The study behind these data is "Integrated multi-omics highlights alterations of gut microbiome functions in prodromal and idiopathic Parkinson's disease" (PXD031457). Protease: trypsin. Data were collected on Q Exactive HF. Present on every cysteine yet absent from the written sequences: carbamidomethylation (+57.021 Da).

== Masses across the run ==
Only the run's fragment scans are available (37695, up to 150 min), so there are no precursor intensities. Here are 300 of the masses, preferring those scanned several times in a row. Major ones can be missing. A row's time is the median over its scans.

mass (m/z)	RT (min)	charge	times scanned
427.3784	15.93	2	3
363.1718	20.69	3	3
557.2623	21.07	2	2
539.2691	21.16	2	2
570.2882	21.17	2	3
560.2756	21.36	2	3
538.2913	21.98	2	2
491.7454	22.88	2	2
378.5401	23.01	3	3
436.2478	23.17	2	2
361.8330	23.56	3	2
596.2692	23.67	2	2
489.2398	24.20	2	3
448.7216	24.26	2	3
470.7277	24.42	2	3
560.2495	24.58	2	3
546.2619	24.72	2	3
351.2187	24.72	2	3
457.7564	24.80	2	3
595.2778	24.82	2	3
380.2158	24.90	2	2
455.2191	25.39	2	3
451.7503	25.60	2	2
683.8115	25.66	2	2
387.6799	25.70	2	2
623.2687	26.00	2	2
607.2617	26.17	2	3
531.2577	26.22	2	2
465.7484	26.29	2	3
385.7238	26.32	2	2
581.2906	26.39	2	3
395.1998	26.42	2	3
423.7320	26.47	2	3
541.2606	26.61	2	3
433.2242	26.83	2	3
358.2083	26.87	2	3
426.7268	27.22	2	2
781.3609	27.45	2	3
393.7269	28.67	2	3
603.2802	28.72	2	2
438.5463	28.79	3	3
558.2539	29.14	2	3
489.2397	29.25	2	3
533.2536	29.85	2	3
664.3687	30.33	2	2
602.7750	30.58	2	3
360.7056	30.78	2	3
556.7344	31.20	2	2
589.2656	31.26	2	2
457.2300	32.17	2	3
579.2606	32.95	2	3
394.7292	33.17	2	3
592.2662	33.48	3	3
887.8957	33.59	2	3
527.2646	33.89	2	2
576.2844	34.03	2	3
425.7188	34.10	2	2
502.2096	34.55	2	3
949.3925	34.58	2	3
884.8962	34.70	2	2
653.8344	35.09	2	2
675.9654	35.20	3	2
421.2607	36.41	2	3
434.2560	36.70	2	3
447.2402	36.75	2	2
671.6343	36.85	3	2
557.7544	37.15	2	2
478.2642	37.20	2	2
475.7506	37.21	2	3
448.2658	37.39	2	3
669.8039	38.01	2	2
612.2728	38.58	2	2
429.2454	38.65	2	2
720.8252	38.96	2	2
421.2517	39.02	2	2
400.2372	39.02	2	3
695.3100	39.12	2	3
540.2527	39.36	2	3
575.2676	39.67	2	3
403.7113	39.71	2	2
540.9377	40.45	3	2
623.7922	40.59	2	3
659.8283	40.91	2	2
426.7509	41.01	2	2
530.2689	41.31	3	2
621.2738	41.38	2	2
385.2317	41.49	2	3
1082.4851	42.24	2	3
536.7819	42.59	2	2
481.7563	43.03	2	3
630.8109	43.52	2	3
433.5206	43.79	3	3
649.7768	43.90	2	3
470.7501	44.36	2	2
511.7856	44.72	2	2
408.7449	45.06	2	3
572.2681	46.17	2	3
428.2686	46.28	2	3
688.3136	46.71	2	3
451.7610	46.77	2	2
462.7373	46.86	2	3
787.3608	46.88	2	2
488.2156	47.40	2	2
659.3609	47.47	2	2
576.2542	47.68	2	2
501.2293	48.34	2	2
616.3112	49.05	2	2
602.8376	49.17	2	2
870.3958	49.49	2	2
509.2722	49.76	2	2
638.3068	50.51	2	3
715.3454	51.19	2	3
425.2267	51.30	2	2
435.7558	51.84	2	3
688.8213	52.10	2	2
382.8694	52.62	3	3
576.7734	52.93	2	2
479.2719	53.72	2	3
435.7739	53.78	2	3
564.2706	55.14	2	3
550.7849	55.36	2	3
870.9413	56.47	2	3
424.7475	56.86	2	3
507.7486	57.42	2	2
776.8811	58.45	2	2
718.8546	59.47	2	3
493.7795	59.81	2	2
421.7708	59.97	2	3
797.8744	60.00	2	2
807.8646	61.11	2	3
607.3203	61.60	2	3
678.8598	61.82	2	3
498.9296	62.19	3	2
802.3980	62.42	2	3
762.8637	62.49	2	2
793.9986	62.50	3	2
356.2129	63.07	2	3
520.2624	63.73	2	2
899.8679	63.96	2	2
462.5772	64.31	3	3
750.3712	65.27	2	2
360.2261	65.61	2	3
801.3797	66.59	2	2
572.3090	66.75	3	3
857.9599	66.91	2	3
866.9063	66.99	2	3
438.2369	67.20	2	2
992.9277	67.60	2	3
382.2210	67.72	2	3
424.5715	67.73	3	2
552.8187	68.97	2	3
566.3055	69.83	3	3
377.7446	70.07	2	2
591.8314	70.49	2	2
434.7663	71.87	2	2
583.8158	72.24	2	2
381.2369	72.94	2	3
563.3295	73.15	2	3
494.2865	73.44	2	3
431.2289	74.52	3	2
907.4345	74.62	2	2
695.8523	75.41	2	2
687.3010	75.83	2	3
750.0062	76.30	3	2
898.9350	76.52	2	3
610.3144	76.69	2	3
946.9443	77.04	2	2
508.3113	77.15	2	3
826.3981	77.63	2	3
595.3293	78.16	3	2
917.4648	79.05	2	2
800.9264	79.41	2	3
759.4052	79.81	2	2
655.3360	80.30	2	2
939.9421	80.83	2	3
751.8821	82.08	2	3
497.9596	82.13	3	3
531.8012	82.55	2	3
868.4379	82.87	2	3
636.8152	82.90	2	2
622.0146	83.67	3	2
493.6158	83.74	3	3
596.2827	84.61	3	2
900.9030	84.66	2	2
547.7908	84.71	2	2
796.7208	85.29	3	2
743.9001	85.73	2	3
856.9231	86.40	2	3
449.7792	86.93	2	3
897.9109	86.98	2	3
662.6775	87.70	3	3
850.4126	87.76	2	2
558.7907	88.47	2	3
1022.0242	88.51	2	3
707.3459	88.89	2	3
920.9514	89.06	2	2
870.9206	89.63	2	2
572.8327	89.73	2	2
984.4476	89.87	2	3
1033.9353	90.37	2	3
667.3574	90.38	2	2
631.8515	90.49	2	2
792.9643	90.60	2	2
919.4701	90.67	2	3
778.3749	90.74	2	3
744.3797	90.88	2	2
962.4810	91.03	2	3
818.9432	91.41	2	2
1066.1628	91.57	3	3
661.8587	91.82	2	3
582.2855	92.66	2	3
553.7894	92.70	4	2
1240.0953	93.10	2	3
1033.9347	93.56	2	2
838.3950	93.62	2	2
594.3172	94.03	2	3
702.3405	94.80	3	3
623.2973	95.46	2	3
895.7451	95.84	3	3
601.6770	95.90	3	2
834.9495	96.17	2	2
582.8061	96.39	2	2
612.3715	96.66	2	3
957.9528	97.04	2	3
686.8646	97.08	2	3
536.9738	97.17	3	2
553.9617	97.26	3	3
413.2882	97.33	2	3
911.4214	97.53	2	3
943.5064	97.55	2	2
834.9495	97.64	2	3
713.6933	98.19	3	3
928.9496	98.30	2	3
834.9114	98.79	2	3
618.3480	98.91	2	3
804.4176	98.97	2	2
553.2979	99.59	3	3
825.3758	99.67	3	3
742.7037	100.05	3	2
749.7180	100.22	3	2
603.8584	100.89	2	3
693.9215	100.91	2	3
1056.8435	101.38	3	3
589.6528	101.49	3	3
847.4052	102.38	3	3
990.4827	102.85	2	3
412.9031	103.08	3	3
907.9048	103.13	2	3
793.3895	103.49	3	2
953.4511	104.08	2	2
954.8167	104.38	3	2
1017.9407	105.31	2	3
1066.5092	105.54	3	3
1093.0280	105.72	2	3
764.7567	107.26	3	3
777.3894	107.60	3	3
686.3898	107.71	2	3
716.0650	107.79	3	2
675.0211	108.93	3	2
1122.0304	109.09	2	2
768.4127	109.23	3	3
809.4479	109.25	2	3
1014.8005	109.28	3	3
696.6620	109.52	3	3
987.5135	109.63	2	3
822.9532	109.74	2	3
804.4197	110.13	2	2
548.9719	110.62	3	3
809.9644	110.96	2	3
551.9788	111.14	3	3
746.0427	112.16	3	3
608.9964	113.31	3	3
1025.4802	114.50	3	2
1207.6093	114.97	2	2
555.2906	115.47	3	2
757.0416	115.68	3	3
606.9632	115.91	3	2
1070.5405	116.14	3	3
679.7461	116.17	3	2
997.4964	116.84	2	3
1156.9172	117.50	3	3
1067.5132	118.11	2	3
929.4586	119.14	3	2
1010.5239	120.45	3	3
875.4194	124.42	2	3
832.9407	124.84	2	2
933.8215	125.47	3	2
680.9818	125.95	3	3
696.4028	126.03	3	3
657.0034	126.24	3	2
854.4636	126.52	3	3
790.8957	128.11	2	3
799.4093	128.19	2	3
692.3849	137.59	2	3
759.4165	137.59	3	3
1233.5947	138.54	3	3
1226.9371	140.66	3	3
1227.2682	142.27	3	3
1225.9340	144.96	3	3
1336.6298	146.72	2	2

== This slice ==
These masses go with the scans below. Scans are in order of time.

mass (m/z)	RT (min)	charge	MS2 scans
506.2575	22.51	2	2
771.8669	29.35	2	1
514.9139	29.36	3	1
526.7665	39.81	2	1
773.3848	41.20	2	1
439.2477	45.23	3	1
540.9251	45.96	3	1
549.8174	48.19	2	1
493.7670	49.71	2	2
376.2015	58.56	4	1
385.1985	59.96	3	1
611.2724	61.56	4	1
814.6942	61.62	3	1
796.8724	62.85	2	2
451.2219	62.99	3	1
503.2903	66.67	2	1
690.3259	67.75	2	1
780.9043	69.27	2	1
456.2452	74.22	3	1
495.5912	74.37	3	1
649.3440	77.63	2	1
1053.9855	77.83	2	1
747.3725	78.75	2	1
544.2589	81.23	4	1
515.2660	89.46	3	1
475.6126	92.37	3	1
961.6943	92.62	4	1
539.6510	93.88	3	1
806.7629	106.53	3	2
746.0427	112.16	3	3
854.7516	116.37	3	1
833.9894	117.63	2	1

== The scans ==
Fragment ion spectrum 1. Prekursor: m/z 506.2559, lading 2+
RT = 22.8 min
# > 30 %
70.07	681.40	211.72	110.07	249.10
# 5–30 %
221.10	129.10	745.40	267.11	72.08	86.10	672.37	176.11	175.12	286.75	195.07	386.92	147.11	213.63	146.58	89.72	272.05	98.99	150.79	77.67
ID: not identified

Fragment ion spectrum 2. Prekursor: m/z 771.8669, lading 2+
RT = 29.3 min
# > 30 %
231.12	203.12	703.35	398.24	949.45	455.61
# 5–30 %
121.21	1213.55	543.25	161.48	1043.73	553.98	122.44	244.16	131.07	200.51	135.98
ID: MVVQHNMAASNANR (confidence 0.90)
Assignments:
ion	m/z
y7	703.35
y10 2+	543.25
y11	1213.55
b2	231.12
a2	203.12

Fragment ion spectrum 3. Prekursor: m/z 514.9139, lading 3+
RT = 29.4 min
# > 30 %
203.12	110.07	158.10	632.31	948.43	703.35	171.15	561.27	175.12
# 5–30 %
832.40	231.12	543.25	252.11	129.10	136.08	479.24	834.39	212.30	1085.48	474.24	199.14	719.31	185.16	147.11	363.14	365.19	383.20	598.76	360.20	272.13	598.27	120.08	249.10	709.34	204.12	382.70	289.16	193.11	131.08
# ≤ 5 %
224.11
Same neutral mass as scan 2, at another charge and at about the same time. The peaks in common include that scan's b2, y7 and y10 2+.
ID: MVVQHNMAASNANR (confidence 0.99)
Assignments:
ion	m/z
y1	175.12
y2	289.16
y3	360.20
y4	474.24
y5	561.27
y6	632.31
y7	703.35
y8	834.39
y9	948.43
y10	1085.48
y10 2+	543.25
b2	231.12
b6	709.34
y2-NH3	272.13
y11-H2O 2+	598.27
y11-NH3 2+	598.76
a2	203.12
internal VV-CO	171.15
internal VV	199.14
internal HN-CO	224.11
internal HN	252.11
internal VQH	365.19
internal VQHN	479.24
immonium H	110.07
a2 M+1	204.12

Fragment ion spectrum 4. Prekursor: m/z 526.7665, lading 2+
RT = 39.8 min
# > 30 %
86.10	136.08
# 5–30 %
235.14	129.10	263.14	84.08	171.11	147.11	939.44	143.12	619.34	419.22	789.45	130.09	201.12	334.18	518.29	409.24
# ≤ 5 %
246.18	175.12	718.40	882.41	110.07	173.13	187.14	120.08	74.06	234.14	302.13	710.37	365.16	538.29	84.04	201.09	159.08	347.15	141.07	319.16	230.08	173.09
ID: LGGDTAEYVK (confidence 0.99)
Assignments:
ion	m/z
y1	147.11
y2	246.18
y3	409.24
y4	538.29
y6	710.37
y8	882.41
y9	939.44
b2	171.11
y1-H2O	129.10
y1-NH3	130.09
a2	143.12
internal TA	173.09
internal AE	201.09
internal GGD	230.08
internal YV-CO	235.14
internal YV	263.14
internal TAE	302.13
immonium T	74.06
immonium E-H2O	84.04
immonium K-NH3	84.08
immonium L/I	86.10
immonium Y	136.08

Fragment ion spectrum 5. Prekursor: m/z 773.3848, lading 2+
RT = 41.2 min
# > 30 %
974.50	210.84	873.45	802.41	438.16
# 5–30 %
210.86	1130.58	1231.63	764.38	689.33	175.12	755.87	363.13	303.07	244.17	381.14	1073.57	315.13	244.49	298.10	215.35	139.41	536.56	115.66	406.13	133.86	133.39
ID: QGETGVTALNTNANR (confidence 0.99)
Assignments:
ion	m/z
y1	175.12
y6	689.33
y7	802.41
y8	873.45
y9	974.50
y10	1073.57
y11	1130.58
y12	1231.63
b3	315.13
b3-NH3	298.10
prec-H2O 2+	764.38

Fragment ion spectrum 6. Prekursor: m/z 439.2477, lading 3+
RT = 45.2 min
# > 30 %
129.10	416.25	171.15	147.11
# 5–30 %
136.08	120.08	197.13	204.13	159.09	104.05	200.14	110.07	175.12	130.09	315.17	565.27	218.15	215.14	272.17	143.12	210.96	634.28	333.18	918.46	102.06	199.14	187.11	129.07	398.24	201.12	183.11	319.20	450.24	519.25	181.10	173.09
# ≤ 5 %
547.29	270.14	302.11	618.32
ID: VVAKEELMPTAK (confidence 0.99)
Assignments:
ion	m/z
y1	147.11
y2	218.15
y3	319.20
y4	416.25
y5	547.29
y8	918.46
b2	199.14
y1-H2O	129.10
y1-NH3	130.09
y2-H2O	200.14
y2-NH3	201.12
y4-H2O	398.24
a2	171.15
internal PTA	270.14
immonium E	102.06
immonium M	104.05

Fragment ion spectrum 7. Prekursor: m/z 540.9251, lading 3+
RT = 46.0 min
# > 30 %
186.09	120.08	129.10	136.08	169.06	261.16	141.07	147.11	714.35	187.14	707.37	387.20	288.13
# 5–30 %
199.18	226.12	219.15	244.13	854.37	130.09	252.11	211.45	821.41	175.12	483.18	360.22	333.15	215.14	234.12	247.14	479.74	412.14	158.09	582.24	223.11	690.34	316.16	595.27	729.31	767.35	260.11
ID: ANFVACHNPSYVNK (confidence 0.99)
Assignments:
ion	m/z
y1	147.11
y2	261.16
y3	360.22
y6	707.37
y7	821.41
y8 2+	479.74
y10 2+	595.27
b2	186.09
b3	333.15
y1-H2O	129.10
y1-NH3	130.09
y2-NH3	244.13
y6-NH3	690.34
b2-NH3	169.06
b13-NH3 2+	729.31
a2	158.09
internal FV-CO	219.15
internal FV	247.14
internal HN	252.11
internal CHN	412.14
internal ACHN	483.18
immonium F	120.08
immonium Y	136.08

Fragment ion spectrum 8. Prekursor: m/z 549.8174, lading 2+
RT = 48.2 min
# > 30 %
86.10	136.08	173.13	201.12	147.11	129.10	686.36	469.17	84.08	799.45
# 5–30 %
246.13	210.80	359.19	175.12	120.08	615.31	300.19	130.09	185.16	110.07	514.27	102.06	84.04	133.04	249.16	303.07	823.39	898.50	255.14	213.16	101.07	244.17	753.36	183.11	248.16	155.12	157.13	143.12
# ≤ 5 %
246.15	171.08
ID: TVVIATGANPR (confidence 0.99)
Assignments:
ion	m/z
y1	175.12
y5	514.27
y6	615.31
y7	686.36
y8	799.45
y9	898.50
b2	201.12
b3	300.19
y2-NH3	255.14
b2-H2O	183.11
a2	173.13
internal VI-CO	185.16
internal VI	213.16
immonium L/I	86.10

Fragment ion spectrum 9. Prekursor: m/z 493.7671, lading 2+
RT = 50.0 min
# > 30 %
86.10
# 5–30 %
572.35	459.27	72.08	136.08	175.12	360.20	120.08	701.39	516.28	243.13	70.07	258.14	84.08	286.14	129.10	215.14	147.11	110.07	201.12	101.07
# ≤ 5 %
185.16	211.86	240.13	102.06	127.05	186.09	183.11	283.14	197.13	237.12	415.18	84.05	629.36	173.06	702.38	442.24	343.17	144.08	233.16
ID: DGIEVIANR (confidence 0.65)
Assignments:
ion	m/z
y1	175.12
y3	360.20
y5	572.35
y6	701.39
b2	173.06
b3	286.14
b4	415.18
y3-NH3	343.17
a3	258.14
internal AN	186.09
internal IE-CO	215.14
internal IE	243.13
immonium V	72.08
immonium E-H2O	84.05
immonium L/I	86.10
immonium E	102.06

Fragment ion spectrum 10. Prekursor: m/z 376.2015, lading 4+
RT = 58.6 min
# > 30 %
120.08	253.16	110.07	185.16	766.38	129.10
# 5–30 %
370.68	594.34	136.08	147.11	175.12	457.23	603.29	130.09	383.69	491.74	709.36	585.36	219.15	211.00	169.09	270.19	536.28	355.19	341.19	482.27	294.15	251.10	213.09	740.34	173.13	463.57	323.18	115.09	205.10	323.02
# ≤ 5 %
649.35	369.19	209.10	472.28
ID: IRPDYAHIELM[Oxidation]K (confidence 0.99)
Assignments:
ion	m/z
y1	147.11
y2	294.15
y4	536.28
y5	649.35
y11 3+	463.57
b2	270.19
b4	482.27
y1-H2O	129.10
y1-NH3	130.09
y4-CH4SO	472.28
y5-CH4SO	585.36
b2-NH3	253.16
b3-H2O 2+	175.12
internal RPD	369.19
immonium H	110.07
immonium Y	136.08

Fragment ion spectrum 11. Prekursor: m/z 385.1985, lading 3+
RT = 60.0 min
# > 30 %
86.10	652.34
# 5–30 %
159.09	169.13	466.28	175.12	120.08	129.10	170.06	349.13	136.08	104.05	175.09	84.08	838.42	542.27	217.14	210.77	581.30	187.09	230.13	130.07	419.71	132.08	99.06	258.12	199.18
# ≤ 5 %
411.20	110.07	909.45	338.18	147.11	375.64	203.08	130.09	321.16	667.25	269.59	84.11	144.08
ID: IMAWADKYR (confidence 0.99)
Assignments:
ion	m/z
y1	175.12
y2	338.18
y3	466.28
y4	581.30
y5	652.34
y6	838.42
y6 2+	419.71
y7	909.45
y2-NH3	321.16
y6-NH3 2+	411.20
a2	217.14
internal MA-CO	175.09
internal MA	203.08
internal AW-CO	230.13
internal AW	258.12
immonium K-NH3	84.08
immonium L/I	86.10
immonium M	104.05
immonium Y	136.08
immonium W	159.09

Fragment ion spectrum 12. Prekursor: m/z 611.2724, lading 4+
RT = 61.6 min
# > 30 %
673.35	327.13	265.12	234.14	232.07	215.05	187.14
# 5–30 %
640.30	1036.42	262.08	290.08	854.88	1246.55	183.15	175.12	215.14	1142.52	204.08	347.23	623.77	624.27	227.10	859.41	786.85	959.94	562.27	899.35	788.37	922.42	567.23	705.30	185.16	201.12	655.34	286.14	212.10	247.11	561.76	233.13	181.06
ID: ACEYPIHYEHGPEADPNDLSK (confidence 0.99)
Assignments:
ion	m/z
y2	234.14
y3	347.23
y6	673.35
y7	788.37
y8	859.41
y11	1142.52
y12 2+	640.30
y15 2+	854.88
y17 2+	959.94
b2	232.07
y6-H2O	655.34
a2	204.08
internal DPN	327.13
internal HYEH	567.23

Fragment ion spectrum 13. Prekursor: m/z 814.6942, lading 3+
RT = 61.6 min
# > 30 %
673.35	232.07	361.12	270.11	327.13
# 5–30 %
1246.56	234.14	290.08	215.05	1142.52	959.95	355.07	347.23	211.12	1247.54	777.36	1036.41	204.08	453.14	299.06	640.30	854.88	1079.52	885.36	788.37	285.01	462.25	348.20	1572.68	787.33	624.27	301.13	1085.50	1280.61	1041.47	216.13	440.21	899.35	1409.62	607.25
Same neutral mass as scan 12, at another charge and at about the same time. Recurring here: that scan's y2, y3, y6, y7, y11, y12 2+, y15 2+ and y17 2+.
ID: ACEYPIHYEHGPEADPNDLSK (confidence 0.99)
Assignments:
ion	m/z
y2	234.14
y3	347.23
y4	462.25
y6	673.35
y7	788.37
y10	1085.50
y11	1142.52
y12 2+	640.30
y15 2+	854.88
y17 2+	959.95
y18 2+	1041.47
b2	232.07
b3	361.12
b15 2+	885.36
y2-H2O	216.13
a2	204.08
internal CE	290.08
internal HY	301.13
internal DPN	327.13
internal PIH	348.20
internal PNDL	440.21
internal CEY	453.14
internal PIHYEH	777.36

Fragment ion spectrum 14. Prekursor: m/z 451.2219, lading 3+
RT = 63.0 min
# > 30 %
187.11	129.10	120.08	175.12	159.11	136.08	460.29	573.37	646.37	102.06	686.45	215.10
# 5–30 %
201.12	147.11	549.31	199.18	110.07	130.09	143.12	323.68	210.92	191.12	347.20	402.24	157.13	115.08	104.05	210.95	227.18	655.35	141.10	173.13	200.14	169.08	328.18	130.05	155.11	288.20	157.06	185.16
ID: SVSSESEPFNLR (confidence 0.99)
Assignments:
ion	m/z
y1	175.12
y2	288.20
y3	402.24
y4	549.31
y5	646.37
y5 2+	323.68
b2	187.11
a2	159.11
immonium E	102.06
immonium F	120.08

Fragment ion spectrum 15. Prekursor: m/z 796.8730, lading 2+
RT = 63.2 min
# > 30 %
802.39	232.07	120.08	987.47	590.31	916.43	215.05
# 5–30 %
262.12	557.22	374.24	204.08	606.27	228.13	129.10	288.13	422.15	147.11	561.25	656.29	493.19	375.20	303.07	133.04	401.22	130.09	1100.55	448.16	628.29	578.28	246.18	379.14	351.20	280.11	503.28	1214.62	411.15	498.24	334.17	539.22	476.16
ID: ACFNLANPDSEQVK (confidence 0.99)
Assignments:
ion	m/z
y1	147.11
y2	246.18
y3	374.24
y4	503.28
y5	590.31
y7	802.39
y8	916.43
y9	987.47
y10	1100.55
b2	232.07
b3	379.14
b4	493.19
b5	606.27
y1-H2O	129.10
y1-NH3	130.09
b4-NH3	476.16
a2	204.08
internal NL	228.13
internal FN	262.12
internal FNL	375.20
internal CFN	422.15
internal PDSEQ	557.22
internal PDSEQV	656.29
immonium F	120.08
immonium C(cam)	133.04

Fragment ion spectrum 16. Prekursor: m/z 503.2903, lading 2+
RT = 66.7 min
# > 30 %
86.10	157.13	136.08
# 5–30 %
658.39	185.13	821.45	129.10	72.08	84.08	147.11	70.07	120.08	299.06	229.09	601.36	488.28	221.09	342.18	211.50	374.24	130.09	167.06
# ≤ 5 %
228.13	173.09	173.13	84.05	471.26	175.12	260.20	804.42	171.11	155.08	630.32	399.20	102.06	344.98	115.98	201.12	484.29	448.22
ID: AIYGLNNLK (confidence 0.99)
Assignments:
ion	m/z
y1	147.11
y2	260.20
y3	374.24
y4	488.28
y5	601.36
y6	658.39
y7	821.45
b2	185.13
y1-H2O	129.10
y1-NH3	130.09
y4-NH3	471.26
y7-NH3	804.42
a2	157.13
internal GL	171.11
internal YG	221.09
internal LN	228.13
internal NN	229.09
internal LNN	342.18
internal GLNN	399.20
internal YGLN	448.22
immonium K-NH3	84.08
immonium L/I	86.10
immonium Y	136.08

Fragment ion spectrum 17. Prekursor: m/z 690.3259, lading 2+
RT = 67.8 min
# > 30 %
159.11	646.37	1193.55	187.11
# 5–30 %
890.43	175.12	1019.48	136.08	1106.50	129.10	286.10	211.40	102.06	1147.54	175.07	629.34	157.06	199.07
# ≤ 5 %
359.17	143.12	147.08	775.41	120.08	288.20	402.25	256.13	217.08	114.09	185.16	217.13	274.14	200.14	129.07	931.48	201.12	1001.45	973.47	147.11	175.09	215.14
Against scan 14, this peptide measures about 27.99 Da heavier. Shared peaks include scan 14's b2, y1, y2, y3 and y5.
ID: SVSSES[Formyl]EPFNLR (confidence 0.90)
Assignments:
ion	m/z
y1	175.12
y2	288.20
y3	402.25
y5	646.37
y6	775.41
y7	890.43
y8	1019.48
y9	1106.50
y10	1193.55
b2	187.11
b3	274.14
y5-NH3	629.34
b3-H2O	256.13
a2	159.11
internal SS-CO	147.08
internal SS-H2O	157.06
internal SS	175.07
internal SE-H2O	199.07
internal SE	217.08
internal PFN	359.17
immonium E	102.06
immonium F	120.08

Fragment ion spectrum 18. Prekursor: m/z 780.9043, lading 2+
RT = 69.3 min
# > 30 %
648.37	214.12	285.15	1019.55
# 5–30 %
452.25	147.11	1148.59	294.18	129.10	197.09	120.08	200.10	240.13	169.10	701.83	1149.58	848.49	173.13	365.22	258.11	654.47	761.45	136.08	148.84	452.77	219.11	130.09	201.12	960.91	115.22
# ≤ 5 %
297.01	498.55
ID: VNAQEGNSLPVSAFK (confidence 0.99)
Assignments:
ion	m/z
y1	147.11
y2	294.18
y3	365.22
y4	452.25
y6	648.37
y7	761.45
y8	848.49
y10	1019.55
y11	1148.59
b2	214.12
b3	285.15
y1-H2O	129.10
y1-NH3	130.09
b2-NH3	197.09
internal SL-CO	173.13
internal AQ	200.10
internal SL	201.12
internal AF	219.11
internal QE	258.11
immonium F	120.08

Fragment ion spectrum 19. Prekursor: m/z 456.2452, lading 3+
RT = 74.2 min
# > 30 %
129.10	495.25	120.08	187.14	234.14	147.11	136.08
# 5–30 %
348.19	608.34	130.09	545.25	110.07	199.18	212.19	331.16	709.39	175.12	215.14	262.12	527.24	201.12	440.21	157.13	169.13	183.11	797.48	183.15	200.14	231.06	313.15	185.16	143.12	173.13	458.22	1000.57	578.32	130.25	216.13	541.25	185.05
ID: DDKVSITIFNSK (confidence 0.99)
Assignments:
ion	m/z
y1	147.11
y2	234.14
y3	348.19
y4	495.25
y5	608.34
y6	709.39
b2	231.06
b4	458.22
b5	545.25
y1-H2O	129.10
y1-NH3	130.09
y2-H2O	216.13
b4-H2O	440.21
b5-H2O	527.24
a3	331.16
internal SI-CO	173.13
internal SI-H2O	183.11
internal IT-CO	187.14
internal SI	201.12
internal IT	215.14
internal FN	262.12
immonium F	120.08

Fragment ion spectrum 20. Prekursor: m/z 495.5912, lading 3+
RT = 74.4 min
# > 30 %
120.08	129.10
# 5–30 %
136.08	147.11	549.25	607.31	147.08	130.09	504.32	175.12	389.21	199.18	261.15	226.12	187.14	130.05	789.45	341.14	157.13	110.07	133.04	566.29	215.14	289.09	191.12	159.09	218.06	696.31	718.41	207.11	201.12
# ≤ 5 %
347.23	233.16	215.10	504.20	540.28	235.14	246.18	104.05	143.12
ID: KLYVVDAFCGANK (confidence 0.99)
Assignments:
ion	m/z
y1	147.11
y2	261.15
y4	389.21
y5	549.25
y6	696.31
b4	504.32
b6	718.41
b7	789.45
y1-H2O	129.10
y1-NH3	130.09
internal VD	215.10
internal CG	218.06
internal CGA	289.09
immonium F	120.08
immonium C(cam)	133.04
immonium Y	136.08

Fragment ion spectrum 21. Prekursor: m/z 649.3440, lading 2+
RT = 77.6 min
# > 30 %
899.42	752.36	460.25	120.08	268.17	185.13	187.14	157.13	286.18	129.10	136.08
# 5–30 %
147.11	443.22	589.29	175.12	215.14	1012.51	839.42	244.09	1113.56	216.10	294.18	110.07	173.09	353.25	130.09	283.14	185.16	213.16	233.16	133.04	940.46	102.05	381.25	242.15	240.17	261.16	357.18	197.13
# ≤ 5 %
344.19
ID: LATLFYEPSTR (confidence 0.99)
Assignments:
ion	m/z
y1	175.12
y4	460.25
y5	589.29
y6	752.36
y7	899.42
y8	1012.51
y9	1113.56
b2	185.13
b3	286.18
y4-NH3	443.22
b3-H2O	268.17
b4-H2O	381.25
a2	157.13
internal AT	173.09
internal TL-CO	187.14
internal TL-H2O	197.13
internal TL	215.14
internal LF-CO	233.16
internal LF	261.16
immonium E	102.05
immonium F	120.08
immonium Y	136.08

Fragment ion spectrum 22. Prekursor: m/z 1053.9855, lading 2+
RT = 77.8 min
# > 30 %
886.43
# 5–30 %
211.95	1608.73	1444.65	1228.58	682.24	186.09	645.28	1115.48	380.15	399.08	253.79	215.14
ID: ELANAYSELNDPIDQEER via the M+1 peak (confidence 0.60)
Assignments:
ion	m/z
y7	886.43
y9	1115.48
y10	1228.58
y12	1444.65
b6-NH3	645.28
a2	215.14
internal AN	186.09

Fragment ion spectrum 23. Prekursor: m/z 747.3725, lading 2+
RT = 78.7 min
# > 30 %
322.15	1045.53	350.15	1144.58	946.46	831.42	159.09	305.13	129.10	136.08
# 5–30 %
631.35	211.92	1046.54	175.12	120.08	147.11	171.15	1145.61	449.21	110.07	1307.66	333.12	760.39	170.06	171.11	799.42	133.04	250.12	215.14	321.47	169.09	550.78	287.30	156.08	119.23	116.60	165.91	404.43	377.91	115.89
ID: WYVVDAEGQTLGR (confidence 0.99)
Assignments:
ion	m/z
y1	175.12
y6	631.35
y7	760.39
y8	831.42
y9	946.46
y10	1045.53
y12	1307.66
b2	350.15
b3	449.21
a2	322.15
internal LG	171.11
internal TL	215.14
immonium Y	136.08
immonium W	159.09

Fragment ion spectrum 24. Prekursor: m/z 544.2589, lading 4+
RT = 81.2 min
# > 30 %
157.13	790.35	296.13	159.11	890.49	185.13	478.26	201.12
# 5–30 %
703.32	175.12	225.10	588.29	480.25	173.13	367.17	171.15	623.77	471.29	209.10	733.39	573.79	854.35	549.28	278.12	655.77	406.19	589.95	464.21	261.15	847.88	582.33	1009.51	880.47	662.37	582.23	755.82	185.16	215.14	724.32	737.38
ID: ALASHALSIFGDHSDVM[Oxidation]ACR (confidence 0.90)
Assignments:
ion	m/z
y1	175.12
y3	406.19
y7	854.35
y10 2+	582.23
y11 2+	655.77
y13 2+	755.82
y15 2+	847.88
b2	185.13
b5	480.25
y6-CH4SO	703.32
y7-CH4SO	790.35
y11-CH4SO 2+	623.77
b8-H2O	733.39
a2	157.13
internal ASH-H2O	278.12
internal ASH	296.13
internal ASHA	367.17

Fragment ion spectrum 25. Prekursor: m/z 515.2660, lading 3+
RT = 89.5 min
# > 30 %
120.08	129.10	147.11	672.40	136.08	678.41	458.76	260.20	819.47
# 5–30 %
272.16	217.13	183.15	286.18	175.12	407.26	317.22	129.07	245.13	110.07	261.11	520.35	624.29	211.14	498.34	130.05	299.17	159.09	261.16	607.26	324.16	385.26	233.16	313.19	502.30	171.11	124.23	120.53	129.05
ID: KEGYEQMSALFLK (confidence 0.95)
Assignments:
ion	m/z
y1	147.11
y2	260.20
y3	407.26
y4	520.35
y6	678.41
b5	607.26
y1-H2O	129.10
internal SAL	272.16
immonium F	120.08
immonium Y	136.08

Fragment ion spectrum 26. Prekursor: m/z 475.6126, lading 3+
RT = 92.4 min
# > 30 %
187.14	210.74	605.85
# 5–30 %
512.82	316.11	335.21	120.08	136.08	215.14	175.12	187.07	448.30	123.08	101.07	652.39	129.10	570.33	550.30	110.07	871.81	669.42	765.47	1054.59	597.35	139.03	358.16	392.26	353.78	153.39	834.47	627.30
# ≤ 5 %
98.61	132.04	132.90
ID: TLADEILPQLRR (confidence 0.99)
Assignments:
ion	m/z
y1	175.12
y5	669.42
y5 2+	335.21
y7 2+	448.30
y8 2+	512.82
y9 2+	570.33
y10 2+	605.85
b2	215.14
y5-NH3	652.39
y6-NH3	765.47
a2	187.14
internal AD	187.07
internal ADE	316.11
internal DEI	358.16
immonium Q	101.07

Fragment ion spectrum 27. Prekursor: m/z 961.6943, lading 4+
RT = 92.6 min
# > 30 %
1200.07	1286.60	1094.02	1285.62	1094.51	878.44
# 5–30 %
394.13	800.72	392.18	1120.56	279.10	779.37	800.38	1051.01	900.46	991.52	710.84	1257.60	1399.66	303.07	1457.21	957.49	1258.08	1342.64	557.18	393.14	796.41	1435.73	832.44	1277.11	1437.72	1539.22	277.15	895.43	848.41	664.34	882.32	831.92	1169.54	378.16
ID: IYDYDVYNDLGNPDSGENHARPVLGGSETYPYPR (confidence 0.90)
Assignments:
ion	m/z
y6	796.41
y13	1435.73
y15 2+	831.92
y16 2+	900.46
y17 2+	957.49
y20 2+	1094.02
y22 2+	1200.07
y22 3+	800.38
y24 2+	1285.62
y26 2+	1399.66
b2	277.15
b3	392.18
y6-NH3	779.37
y24-NH3 2+	1277.11
internal YD	279.10
internal YDV	378.16
internal YDYD	557.18
y22 3+ M+1	800.72

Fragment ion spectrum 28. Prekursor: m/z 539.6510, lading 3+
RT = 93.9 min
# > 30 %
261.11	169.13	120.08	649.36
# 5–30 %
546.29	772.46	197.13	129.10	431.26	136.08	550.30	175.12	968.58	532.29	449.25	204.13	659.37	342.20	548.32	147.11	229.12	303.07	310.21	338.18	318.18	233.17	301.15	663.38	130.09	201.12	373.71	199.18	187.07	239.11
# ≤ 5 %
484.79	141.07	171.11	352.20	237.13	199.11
ID: TPITHVPVLIDLNGK (confidence 0.99)
Assignments:
ion	m/z
y1	147.11
y2	204.13
y3	318.18
y4	431.26
y5	546.29
y6	659.37
y7	772.46
y9	968.58
y9 2+	484.79
b2	199.11
b5	550.30
b6	649.36
b7 2+	373.71
y1-H2O	129.10
y1-NH3	130.09
y3-NH3	301.15
b5-H2O	532.29
a2	171.11
internal PVL	310.21
internal LID	342.20
internal ITH	352.20
internal PITH	449.25
internal PITHV	548.32

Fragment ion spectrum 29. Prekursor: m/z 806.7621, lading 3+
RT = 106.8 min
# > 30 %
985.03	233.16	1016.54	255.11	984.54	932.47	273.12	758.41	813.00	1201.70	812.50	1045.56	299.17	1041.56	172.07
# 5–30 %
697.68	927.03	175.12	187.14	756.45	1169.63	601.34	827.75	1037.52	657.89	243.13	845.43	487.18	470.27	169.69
ID: no reliable match

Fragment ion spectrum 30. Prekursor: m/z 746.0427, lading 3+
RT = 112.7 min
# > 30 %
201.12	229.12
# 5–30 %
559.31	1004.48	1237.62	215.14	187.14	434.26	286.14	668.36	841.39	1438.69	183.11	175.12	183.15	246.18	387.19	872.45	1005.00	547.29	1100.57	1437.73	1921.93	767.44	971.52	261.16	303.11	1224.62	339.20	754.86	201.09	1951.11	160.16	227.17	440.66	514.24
ID: VEGDLTLAAEHEFGVYASTVK (confidence 0.99)
Assignments:
ion	m/z
y2	246.18
y4	434.26
y6	668.36
y7	767.44
y9	971.52
y10	1100.57
y11	1237.62
y13	1437.73
y14 2+	754.86
b2	229.12
b3	286.14
a2	201.12
internal LT-CO	187.14
internal LT	215.14
internal GDLT	387.19

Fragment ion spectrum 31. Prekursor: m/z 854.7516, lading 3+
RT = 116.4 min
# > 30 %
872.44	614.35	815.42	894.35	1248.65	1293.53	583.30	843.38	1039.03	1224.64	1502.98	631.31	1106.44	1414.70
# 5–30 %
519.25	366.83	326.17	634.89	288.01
ID: GAAAM[Oxidation]AEFEPDWIVAIGGGSPIDAAK via the M+2 peak (confidence 0.60)
Assignments:
ion	m/z
y6	614.35
y9	815.42
y10	872.44
b9	894.35
b11	1106.44
internal PID	326.17

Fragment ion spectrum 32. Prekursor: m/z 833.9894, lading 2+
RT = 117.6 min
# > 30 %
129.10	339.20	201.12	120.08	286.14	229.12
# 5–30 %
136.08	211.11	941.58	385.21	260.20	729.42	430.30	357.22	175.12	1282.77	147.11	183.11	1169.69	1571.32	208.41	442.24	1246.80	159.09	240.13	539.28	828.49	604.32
ID: EVGVIDILVNNAGIIK (confidence 0.99)
Assignments:
ion	m/z
y1	147.11
y2	260.20
y4	430.30
y7	729.42
y8	828.49
y9	941.58
y11	1169.69
y12	1282.77
b2	229.12
b3	286.14
b4	385.21
y1-H2O	129.10
b2-H2O	211.11
a2	201.12

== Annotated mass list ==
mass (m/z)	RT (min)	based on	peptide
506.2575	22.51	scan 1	unknown
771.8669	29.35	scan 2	MVVQHNMAASNANR
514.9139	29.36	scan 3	MVVQHNMAASNANR
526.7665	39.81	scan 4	LGGDTAEYVK
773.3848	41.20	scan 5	QGETGVTALNTNANR
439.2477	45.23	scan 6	VVAKEELMPTAK
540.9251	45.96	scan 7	ANFVACHNPSYVNK
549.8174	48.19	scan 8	TVVIATGANPR
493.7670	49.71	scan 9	DGIEVIANR (uncertain)
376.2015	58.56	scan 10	IRPDYAHIELM[Oxidation]K
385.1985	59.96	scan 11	IMAWADKYR
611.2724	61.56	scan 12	ACEYPIHYEHGPEADPNDLSK
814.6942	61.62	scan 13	ACEYPIHYEHGPEADPNDLSK
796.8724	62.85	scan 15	ACFNLANPDSEQVK
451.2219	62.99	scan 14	SVSSESEPFNLR
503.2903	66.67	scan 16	AIYGLNNLK
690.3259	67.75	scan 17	SVSSES[Formyl]EPFNLR
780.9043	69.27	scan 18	VNAQEGNSLPVSAFK
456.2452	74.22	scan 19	DDKVSITIFNSK
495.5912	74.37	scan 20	KLYVVDAFCGANK
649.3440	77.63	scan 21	LATLFYEPSTR
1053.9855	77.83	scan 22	ELANAYSELNDPIDQEER via the M+1 peak (uncertain)
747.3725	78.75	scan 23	WYVVDAEGQTLGR
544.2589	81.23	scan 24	ALASHALSIFGDHSDVM[Oxidation]ACR
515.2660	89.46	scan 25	KEGYEQMSALFLK
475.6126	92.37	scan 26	TLADEILPQLRR
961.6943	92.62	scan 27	IYDYDVYNDLGNPDSGENHARPVLGGSETYPYPR
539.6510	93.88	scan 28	TPITHVPVLIDLNGK
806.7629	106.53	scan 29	unknown
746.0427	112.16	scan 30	VEGDLTLAAEHEFGVYASTVK
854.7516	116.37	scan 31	GAAAM[Oxidation]AEFEPDWIVAIGGGSPIDAAK via the M+2 peak (uncertain)
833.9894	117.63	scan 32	EVGVIDILVNNAGIIK